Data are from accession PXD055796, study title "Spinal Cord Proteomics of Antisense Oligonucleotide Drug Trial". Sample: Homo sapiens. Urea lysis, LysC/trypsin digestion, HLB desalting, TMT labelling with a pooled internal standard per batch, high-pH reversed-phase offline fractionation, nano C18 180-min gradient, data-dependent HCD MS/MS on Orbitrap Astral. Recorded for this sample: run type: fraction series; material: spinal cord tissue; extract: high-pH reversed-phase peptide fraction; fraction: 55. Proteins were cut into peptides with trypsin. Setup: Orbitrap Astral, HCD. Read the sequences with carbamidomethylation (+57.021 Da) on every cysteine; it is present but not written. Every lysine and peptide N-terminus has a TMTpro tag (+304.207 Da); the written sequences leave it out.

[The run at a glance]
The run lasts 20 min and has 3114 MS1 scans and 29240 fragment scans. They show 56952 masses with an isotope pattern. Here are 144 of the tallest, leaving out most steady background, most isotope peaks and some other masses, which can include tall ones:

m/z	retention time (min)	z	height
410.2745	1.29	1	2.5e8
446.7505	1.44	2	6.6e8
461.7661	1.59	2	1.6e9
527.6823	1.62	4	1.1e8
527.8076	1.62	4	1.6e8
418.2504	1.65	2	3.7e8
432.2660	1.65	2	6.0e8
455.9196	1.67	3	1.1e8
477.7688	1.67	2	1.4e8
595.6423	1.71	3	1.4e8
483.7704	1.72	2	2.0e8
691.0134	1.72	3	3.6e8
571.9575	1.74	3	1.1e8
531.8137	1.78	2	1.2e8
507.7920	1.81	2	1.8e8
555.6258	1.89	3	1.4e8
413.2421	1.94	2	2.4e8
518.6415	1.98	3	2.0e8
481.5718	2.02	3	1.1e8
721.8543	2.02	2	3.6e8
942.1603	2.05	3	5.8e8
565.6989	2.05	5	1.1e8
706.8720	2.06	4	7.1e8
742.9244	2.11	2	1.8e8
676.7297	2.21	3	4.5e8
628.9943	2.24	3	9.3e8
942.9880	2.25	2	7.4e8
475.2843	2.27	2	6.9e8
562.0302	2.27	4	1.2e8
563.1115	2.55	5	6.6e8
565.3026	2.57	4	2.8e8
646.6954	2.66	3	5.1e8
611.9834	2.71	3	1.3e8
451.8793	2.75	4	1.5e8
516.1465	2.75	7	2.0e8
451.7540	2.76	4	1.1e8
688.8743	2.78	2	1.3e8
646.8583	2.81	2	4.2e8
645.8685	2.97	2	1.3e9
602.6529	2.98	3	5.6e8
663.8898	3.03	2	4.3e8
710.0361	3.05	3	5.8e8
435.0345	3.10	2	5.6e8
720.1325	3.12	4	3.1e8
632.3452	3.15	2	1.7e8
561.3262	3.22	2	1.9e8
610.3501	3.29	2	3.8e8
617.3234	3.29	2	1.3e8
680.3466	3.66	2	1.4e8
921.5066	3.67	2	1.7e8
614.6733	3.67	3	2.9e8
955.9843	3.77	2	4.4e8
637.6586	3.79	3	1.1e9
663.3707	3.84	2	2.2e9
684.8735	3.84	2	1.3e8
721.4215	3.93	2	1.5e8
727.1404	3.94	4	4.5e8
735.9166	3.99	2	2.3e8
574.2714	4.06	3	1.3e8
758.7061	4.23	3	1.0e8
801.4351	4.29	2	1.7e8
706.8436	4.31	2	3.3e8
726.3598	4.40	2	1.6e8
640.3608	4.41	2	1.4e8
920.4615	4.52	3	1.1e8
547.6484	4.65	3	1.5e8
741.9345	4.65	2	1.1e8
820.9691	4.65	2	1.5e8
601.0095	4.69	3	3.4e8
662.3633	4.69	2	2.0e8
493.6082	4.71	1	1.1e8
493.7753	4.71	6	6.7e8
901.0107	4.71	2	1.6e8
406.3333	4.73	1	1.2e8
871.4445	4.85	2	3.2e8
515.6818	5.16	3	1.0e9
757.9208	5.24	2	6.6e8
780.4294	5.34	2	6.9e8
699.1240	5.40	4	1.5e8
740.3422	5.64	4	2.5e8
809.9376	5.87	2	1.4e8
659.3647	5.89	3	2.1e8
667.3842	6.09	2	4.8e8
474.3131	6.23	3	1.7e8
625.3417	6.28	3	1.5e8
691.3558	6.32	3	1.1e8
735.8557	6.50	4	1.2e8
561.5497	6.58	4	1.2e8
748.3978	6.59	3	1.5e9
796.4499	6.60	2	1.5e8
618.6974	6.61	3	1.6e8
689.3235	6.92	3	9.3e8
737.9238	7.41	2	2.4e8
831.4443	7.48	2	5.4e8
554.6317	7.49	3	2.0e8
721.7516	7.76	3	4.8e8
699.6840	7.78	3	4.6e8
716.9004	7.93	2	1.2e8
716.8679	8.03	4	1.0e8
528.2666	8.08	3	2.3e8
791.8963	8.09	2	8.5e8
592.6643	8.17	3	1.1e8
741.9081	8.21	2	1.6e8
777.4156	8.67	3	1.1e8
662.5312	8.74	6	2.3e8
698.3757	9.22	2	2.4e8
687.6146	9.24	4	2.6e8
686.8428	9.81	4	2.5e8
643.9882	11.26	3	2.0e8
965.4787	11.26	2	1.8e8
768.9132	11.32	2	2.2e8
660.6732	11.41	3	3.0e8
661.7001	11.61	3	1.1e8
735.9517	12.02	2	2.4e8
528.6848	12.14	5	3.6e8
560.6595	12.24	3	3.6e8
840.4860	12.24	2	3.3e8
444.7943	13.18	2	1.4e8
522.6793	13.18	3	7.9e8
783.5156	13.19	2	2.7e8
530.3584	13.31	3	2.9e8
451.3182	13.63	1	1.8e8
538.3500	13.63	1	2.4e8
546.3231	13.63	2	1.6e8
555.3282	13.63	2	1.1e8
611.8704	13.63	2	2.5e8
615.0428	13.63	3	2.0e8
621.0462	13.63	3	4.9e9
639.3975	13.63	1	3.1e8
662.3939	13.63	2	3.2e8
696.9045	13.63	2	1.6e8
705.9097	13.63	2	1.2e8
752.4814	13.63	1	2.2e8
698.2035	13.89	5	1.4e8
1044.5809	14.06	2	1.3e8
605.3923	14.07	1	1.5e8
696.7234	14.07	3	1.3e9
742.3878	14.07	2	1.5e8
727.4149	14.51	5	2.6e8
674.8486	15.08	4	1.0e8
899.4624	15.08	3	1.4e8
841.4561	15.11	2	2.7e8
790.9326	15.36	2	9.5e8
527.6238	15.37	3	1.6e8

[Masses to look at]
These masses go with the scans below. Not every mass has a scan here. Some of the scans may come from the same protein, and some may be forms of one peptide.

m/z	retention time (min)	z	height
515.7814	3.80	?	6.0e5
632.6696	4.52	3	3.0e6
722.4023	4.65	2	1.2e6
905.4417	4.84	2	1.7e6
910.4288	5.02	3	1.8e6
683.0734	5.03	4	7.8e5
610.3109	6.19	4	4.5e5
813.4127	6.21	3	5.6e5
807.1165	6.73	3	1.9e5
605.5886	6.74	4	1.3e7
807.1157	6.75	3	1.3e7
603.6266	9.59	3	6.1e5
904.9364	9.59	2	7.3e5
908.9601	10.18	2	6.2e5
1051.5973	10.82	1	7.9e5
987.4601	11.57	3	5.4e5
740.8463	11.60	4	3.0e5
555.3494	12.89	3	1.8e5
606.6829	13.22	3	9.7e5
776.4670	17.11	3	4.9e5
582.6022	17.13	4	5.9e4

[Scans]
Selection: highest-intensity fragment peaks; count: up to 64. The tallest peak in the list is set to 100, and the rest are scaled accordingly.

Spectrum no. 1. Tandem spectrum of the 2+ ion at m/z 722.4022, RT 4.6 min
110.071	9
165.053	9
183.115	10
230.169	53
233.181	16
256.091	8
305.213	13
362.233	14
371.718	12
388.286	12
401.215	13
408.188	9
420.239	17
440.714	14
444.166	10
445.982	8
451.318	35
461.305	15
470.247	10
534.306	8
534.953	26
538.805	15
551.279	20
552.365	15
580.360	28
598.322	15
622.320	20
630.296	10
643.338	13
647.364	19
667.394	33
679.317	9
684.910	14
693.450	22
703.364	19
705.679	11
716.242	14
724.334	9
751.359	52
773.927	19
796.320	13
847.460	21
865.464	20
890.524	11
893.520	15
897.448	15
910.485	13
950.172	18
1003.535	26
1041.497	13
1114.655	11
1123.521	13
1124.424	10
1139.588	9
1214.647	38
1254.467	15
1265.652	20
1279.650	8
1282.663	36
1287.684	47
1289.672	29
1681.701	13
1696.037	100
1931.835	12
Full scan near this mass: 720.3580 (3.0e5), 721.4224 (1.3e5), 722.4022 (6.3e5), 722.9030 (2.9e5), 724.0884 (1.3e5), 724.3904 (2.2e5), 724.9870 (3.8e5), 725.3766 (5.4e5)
Peak labels:
- cleaved tag, 305.213
- b1, 420.239
- y1, 451.318
- b2, 551.279
- y2, 580.360
- b3, 622.320
- y3, 693.450
- b4, 751.359
- y5, 893.520
Matches:
1. DMAEIEK (prob. 99%)

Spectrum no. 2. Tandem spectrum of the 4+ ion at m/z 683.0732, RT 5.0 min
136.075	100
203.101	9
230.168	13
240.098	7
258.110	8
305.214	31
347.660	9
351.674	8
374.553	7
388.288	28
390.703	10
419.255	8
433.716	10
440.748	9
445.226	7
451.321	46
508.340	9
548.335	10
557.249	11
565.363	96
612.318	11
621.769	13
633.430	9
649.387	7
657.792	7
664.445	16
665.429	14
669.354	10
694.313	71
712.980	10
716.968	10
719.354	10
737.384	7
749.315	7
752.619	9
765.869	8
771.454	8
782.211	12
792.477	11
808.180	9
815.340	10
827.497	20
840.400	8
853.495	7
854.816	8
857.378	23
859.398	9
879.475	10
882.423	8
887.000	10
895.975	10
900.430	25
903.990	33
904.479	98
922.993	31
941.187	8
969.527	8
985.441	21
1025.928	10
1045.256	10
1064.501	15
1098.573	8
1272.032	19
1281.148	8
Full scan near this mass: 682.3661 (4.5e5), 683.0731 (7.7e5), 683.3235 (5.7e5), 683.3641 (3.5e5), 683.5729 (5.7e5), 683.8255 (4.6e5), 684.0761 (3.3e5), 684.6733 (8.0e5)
Peak labels:
- immonium Y, 136.075
- cleaved tag, 305.214
- b1, 419.255
- y1, 451.321
- y2-NH3, 548.335
- y2, 565.363
- b3, 694.313
- y4, 827.497
- b4, 857.378
- b5, 985.441
Matches:
1. NCDYQQEADNSCIYVNK (prob. 90%)

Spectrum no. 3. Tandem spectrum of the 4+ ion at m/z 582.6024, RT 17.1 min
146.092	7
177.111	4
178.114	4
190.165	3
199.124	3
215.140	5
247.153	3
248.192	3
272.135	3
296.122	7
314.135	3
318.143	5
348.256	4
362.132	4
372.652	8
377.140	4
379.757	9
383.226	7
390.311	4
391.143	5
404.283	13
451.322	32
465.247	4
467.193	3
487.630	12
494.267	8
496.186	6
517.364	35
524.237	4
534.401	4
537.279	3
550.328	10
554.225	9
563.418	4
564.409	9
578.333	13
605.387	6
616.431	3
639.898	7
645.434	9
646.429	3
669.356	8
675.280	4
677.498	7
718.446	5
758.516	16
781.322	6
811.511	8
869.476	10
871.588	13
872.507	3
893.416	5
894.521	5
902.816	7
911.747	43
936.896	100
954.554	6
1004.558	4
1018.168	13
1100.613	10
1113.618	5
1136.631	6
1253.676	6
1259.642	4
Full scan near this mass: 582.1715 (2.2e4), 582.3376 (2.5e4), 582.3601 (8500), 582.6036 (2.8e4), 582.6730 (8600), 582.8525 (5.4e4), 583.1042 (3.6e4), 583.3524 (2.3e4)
Peak labels:
- internal PES, 314.135
- b1, 404.283
- y1, 451.322
- b2, 517.364
- y2, 564.409
- b3, 645.434
- y3, 677.498
- b4, 758.516
- b5, 871.588
Matches:
1. VLQIIPESMFTSLLK (prob. 99%)

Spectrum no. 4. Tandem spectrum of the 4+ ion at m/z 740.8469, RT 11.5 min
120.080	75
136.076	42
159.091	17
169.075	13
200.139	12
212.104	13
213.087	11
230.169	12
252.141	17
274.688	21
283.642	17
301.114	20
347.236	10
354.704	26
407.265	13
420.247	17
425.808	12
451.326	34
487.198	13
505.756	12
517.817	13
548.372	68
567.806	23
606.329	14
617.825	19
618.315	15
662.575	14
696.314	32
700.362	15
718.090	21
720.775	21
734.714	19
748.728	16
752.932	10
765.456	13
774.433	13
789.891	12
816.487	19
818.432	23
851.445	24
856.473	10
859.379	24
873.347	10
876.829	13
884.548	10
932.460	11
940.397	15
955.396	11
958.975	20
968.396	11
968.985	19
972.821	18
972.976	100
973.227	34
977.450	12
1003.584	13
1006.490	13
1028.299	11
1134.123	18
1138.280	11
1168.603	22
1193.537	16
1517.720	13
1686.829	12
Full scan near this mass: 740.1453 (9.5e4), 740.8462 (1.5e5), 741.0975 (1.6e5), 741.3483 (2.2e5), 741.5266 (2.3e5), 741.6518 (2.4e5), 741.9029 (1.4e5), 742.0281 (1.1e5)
Peak labels:
- immonium F, 120.080
- immonium Y, 136.076
- immonium W, 159.091
- y2²⁺, 274.688
- internal GEN, 301.114
- y3²⁺, 354.704
- b1, 420.247
- y1, 451.326
- y2, 548.372
- b3, 696.314
- b4, 859.379
Matches:
1. DM[Oxidation]EYFFGENWEEQVQCPK (prob. 90%)

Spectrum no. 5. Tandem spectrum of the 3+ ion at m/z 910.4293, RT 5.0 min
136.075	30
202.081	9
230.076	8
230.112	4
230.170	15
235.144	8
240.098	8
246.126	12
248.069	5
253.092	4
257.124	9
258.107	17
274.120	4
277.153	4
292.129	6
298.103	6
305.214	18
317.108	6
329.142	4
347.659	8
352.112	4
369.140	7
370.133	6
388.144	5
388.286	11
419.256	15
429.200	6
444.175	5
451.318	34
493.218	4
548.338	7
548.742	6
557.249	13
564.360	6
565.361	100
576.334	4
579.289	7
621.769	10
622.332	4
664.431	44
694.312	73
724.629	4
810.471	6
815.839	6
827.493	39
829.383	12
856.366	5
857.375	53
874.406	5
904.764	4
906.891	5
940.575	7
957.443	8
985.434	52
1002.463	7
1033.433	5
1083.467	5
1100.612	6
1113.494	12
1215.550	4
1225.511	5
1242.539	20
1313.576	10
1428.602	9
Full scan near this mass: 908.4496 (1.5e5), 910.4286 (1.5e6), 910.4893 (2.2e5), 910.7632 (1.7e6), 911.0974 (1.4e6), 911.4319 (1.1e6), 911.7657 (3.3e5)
The same neutral mass as scan 2, at another charge and at about the same time. Recurring here: scan 2's b1, b3, b4, b5, y1, y2 and y4.
Peak labels:
- immonium Y, 136.075
- internal NS, 202.081
- internal DN, 230.076
- internal QE-CO, 230.112
- internal QE-H2O, 240.098
- internal CI-CO, 246.126
- internal SC, 248.069
- internal QQ, 257.124
- internal QE, 258.107
- internal CI, 274.120
- internal IY, 277.153
- internal YQ, 292.129
- cleaved tag, 305.214
- internal DNS, 317.108
- internal QEA, 329.142
- internal ADNS, 388.144
- b1, 419.256
- internal QEAD, 444.175
- y1, 451.318
- y2-NH3, 548.338
- y2, 565.361
- b2, 579.289
- y3, 664.431
- b3, 694.312
- y4-NH3, 810.471
- y4, 827.493
- a4, 829.383
- b4, 857.375
- parent-NH3³⁺, 904.764
- y5, 940.575
- a5, 957.443
- b5, 985.434
- y6, 1100.612
- b6, 1113.494
- b7-NH3, 1225.511
- b7, 1242.539
- b8, 1313.576
- b9, 1428.602
Matches:
1. NCDYQQEADNSCIYVNK (prob. 99%)

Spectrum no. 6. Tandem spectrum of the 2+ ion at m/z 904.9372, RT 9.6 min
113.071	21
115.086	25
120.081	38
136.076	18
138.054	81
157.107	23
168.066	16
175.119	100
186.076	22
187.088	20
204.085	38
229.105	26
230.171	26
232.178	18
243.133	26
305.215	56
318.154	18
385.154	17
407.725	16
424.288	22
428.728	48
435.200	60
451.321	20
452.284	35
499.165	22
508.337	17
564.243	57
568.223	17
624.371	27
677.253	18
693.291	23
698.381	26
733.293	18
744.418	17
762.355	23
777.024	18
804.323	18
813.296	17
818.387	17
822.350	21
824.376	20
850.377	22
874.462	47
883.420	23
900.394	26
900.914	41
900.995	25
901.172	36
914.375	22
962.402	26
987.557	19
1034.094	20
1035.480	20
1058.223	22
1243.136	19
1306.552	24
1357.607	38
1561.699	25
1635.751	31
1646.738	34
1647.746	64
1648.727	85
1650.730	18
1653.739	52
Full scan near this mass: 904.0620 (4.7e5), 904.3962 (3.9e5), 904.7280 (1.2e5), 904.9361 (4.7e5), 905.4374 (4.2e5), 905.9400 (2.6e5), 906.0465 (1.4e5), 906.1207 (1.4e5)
Peak labels:
- immonium F, 120.081
- immonium Y, 136.076
- y1-H2O, 157.107
- y1, 175.119
- cleaved tag, 305.215
- a1, 424.288
- y3, 435.200
- b1, 452.284
- y4, 564.243
- y5, 693.291
- b3-H2O, 698.381
- y6-H2O, 804.323
- b5, 874.462
- b6, 987.557
- y11, 1357.607
Matches:
1. FTYSALEEEMER (prob. 99%)

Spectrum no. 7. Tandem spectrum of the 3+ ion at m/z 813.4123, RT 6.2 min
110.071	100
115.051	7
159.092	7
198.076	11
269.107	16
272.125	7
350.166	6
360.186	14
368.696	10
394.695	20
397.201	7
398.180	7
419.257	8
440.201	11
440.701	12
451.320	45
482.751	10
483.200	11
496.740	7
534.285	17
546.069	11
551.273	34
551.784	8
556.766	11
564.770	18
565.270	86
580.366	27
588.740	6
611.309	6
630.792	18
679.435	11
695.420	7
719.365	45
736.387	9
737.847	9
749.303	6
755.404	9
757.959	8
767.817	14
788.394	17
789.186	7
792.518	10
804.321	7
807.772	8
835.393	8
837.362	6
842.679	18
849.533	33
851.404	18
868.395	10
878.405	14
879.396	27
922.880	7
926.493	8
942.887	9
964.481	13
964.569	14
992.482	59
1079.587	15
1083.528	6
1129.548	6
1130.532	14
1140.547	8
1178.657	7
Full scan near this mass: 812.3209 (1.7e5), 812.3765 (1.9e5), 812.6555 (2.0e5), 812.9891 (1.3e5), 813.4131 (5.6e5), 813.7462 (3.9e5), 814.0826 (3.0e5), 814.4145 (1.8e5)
Peak labels:
- immonium H, 110.071
- internal HM, 269.107
- b1, 419.257
- y1, 451.320
- internal HMVD, 483.200
- b2, 534.285
- b7-NH3²⁺, 556.766
- b7²⁺, 565.270
- y2, 580.366
- b8²⁺, 630.792
- y3, 679.435
- b4, 719.365
- b10²⁺, 737.847
- y4, 792.518
- y5, 849.533
- a5, 851.404
- b5, 879.396
- a6, 964.481
- y6, 964.569
- b6, 992.482
- y7, 1079.587
- b7, 1129.548
- y8, 1178.657
Matches:
1. NDANCIHMVDN[Deamidated]GIVEK (prob. 99%)

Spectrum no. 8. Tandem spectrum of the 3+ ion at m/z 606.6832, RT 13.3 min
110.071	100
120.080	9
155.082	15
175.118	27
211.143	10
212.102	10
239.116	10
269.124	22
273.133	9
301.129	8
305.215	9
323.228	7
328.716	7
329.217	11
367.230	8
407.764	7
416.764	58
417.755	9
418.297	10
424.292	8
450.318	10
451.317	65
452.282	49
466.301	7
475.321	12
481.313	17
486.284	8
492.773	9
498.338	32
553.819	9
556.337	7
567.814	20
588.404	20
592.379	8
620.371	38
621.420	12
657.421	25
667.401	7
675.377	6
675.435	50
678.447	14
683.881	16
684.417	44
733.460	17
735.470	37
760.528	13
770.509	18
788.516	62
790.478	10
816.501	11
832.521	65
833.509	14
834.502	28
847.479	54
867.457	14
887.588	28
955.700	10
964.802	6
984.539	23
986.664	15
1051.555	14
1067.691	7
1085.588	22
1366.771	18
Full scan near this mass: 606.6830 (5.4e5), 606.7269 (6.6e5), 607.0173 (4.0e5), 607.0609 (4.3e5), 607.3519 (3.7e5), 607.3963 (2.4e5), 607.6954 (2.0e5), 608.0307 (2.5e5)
Peak labels:
- immonium H, 110.071
- immonium F, 120.080
- y1, 175.118
- internal PL, 211.143
- internal HY-CO, 273.133
- internal HY, 301.129
- cleaved tag, 305.215
- b1, 452.282
- y4-NH3, 481.313
- b6²⁺, 486.284
- y7²⁺, 492.773
- y4, 498.338
- b7²⁺, 567.814
- a3, 592.379
- b3, 620.371
- y11²⁺, 683.881
- y5, 684.417
- b4, 733.460
- b5, 834.502
- y6, 847.479
- y7, 984.539
- y8, 1085.588
Matches:
1. FPALTHYWPLIR (prob. 99%)
Another precursor seems to contribute: LGLSLVVPGGGIK, 3+, precursor 606.73. Ions: y1 451.317, b2 475.321, b3 588.404, y3 621.420, b4 675.435, y4 678.447, y5 735.470, b5 788.516, y6 832.521, b6 887.588

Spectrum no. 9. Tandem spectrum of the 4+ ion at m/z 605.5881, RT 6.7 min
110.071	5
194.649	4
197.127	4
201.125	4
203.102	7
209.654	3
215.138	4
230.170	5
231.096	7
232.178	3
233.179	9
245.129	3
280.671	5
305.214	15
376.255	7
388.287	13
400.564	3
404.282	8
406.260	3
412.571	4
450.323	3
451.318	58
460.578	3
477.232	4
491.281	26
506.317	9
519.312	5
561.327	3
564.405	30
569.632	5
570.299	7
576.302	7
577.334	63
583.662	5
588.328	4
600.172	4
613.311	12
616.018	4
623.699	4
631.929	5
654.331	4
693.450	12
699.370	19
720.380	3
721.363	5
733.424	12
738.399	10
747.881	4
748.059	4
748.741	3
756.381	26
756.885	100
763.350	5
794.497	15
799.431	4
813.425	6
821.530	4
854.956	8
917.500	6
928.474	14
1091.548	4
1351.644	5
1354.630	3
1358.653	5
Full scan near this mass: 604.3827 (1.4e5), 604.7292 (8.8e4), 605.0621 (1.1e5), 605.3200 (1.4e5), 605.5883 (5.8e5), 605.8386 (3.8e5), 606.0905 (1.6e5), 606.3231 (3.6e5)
Peak labels:
- internal IT-H2O, 197.127
- internal TE-CO, 203.102
- internal IT, 215.138
- internal TE, 231.096
- cleaved tag, 305.214
- b1, 404.282
- y1, 451.318
- b2, 519.312
- y2, 564.405
- b5²⁺, 577.334
- b3-H2O, 588.328
- y3, 693.450
- b7²⁺, 699.370
- b4, 721.363
- b8-H2O²⁺, 747.881
- b8²⁺, 756.885
- y4, 794.497
- b9²⁺, 813.425
- b10-H2O²⁺, 854.956
- b11²⁺, 928.474
Matches:
1. VDSDKEDDITELK (prob. 99%)

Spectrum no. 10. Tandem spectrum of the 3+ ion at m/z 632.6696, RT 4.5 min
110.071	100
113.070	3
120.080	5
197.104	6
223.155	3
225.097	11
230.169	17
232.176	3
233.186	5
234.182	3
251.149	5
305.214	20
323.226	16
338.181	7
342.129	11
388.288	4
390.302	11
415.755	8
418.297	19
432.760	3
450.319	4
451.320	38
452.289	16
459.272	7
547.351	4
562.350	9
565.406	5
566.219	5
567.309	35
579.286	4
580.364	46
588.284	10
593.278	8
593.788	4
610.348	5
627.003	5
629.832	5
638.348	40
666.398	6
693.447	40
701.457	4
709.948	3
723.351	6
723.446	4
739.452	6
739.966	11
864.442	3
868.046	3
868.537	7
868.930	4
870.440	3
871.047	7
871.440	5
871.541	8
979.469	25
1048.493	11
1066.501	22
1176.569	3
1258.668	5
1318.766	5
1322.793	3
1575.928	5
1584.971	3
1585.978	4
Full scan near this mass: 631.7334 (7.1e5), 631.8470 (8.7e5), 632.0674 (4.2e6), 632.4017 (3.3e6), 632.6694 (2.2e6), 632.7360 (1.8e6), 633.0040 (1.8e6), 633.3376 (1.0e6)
Peak labels:
- immonium H, 110.071
- immonium F, 120.080
- internal SH-CO, 197.104
- internal HL-CO, 223.155
- internal SH, 225.097
- internal HL, 251.149
- cleaved tag, 305.214
- internal SHL, 338.181
- internal PED, 342.129
- y4²⁺, 415.755
- y1, 451.320
- b1, 452.289
- y5²⁺, 459.272
- y2-H2O, 562.350
- internal PEDSH, 566.219
- b2, 567.309
- y2, 580.364
- b8-H2O²⁺, 593.278
- a3, 610.348
- parent-NH3³⁺, 627.003
- y8²⁺, 629.832
- b3, 638.348
- y3, 693.447
- b10²⁺, 723.351
- b5, 864.442
- b6, 979.469
- b7-H2O, 1048.493
- b7, 1066.501
- y8, 1258.668
Matches:
1. FDAPEDSHLEK (prob. 99%)

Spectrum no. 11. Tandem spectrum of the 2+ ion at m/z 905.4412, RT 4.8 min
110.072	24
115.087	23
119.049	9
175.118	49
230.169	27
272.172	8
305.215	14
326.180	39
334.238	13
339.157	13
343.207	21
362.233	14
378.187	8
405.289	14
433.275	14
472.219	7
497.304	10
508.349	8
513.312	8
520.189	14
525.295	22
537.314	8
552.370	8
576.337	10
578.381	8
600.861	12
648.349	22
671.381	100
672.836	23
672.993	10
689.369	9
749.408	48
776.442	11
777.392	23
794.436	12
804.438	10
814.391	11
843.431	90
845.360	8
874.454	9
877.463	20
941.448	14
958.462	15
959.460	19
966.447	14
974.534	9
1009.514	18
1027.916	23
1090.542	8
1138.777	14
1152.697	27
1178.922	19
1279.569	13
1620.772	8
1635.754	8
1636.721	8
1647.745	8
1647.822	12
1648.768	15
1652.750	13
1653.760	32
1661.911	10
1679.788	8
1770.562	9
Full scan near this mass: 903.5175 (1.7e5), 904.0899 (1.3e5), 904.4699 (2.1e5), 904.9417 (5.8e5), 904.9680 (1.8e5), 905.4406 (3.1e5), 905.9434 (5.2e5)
Peak labels:
- y1, 175.118
- cleaved tag, 305.215
- y3-NH3, 326.180
- a1, 334.238
- y3, 343.207
- b1, 362.233
- a2, 497.304
- y5, 513.312
- b2, 525.295
- y7, 671.381
- y9, 843.431
- y10, 958.462
- y10 isotope, 959.460
- b5, 966.447
Matches:
1. GYYYN[Deamidated]GDSAGLPAR at M+1 (prob. 90%)

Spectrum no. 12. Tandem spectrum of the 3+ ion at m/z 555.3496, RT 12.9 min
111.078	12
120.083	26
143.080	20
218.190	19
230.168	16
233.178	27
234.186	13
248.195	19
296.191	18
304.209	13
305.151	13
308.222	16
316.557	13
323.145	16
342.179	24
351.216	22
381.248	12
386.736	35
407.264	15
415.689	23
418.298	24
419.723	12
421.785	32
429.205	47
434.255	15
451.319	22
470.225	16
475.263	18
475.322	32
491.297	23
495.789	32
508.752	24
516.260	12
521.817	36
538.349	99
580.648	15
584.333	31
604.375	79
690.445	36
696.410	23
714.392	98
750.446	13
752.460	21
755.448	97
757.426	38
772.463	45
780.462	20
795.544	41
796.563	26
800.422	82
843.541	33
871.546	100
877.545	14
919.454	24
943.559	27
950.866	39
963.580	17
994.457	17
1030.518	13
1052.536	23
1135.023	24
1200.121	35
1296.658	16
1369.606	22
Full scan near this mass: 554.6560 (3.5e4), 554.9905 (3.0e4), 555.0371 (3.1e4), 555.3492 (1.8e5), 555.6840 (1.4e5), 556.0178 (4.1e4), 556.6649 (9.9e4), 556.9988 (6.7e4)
Peak labels:
- y3-H2O²⁺, 296.191
- internal LPAV, 381.248
- y1, 451.319
- b1, 491.297
- y2, 538.349
- b2, 604.375
- b4, 772.463
- a5, 843.541
- b5, 871.546
Matches:
1. WLPAVIAASK (prob. 99%)

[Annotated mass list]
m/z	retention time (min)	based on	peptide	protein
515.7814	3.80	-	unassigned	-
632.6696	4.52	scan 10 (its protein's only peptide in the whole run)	FDAPEDSHLEK	SDHAF4 (rests on one peptide)
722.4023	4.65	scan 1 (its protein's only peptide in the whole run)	DMAEIEK	TMSB4X (rests on one peptide)
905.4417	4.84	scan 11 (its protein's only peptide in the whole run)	GYYYN[Deamidated]GDSAGLPAR at M+1	ATG7 (rests on one peptide)
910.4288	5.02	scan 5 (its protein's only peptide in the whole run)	NCDYQQEADNSCIYVNK	POLR2I (rests on one peptide)
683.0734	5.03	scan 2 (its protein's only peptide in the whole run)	NCDYQQEADNSCIYVNK	POLR2I (rests on one peptide)
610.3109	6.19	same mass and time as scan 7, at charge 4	NDANCIHMVDN[Deamidated]GIVEK	RAP1GDS1
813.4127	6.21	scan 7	NDANCIHMVDN[Deamidated]GIVEK	RAP1GDS1
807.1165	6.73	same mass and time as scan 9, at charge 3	VDSDKEDDITELK	RAP1GDS1
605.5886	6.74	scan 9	VDSDKEDDITELK	RAP1GDS1
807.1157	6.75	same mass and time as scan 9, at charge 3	VDSDKEDDITELK	RAP1GDS1
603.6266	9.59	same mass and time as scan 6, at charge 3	FTYSALEEEMER	HMOX2
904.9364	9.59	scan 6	FTYSALEEEMER	HMOX2
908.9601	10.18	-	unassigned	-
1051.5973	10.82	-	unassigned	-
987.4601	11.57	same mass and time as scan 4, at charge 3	DM[Oxidation]EYFFGENWEEQVQCPK	HMOX2
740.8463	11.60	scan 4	DM[Oxidation]EYFFGENWEEQVQCPK	HMOX2
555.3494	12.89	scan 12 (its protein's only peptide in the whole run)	WLPAVIAASK	ATG7 (rests on one peptide)
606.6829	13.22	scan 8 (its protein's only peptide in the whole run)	FPALTHYWPLIR	ANKH (rests on one peptide)
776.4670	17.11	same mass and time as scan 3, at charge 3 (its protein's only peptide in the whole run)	VLQIIPESMFTSLLK	WASHC5 (rests on one peptide)
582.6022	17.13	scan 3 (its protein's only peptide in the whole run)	VLQIIPESMFTSLLK	WASHC5 (rests on one peptide)

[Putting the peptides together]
- Scans 4 and 6: 2 peptides of Heme oxygenase 2 (HMOX2, P30519). These scans cover residues 76-87 and 112-129 of its 316 residues.
- Scans 7 and 9: 2 peptides of Rap1 GTPase-GDP dissociation stimulator 1 (RAP1GDS1, P52306). These scans cover residues 278-290 and 346-361 of its 607 residues.
- Scans 11 and 12: 2 peptides of Ubiquitin-like modifier-activating enzyme ATG7 (ATG7, O95352). These scans cover residues 49-62 and 482-491 of its 703 residues.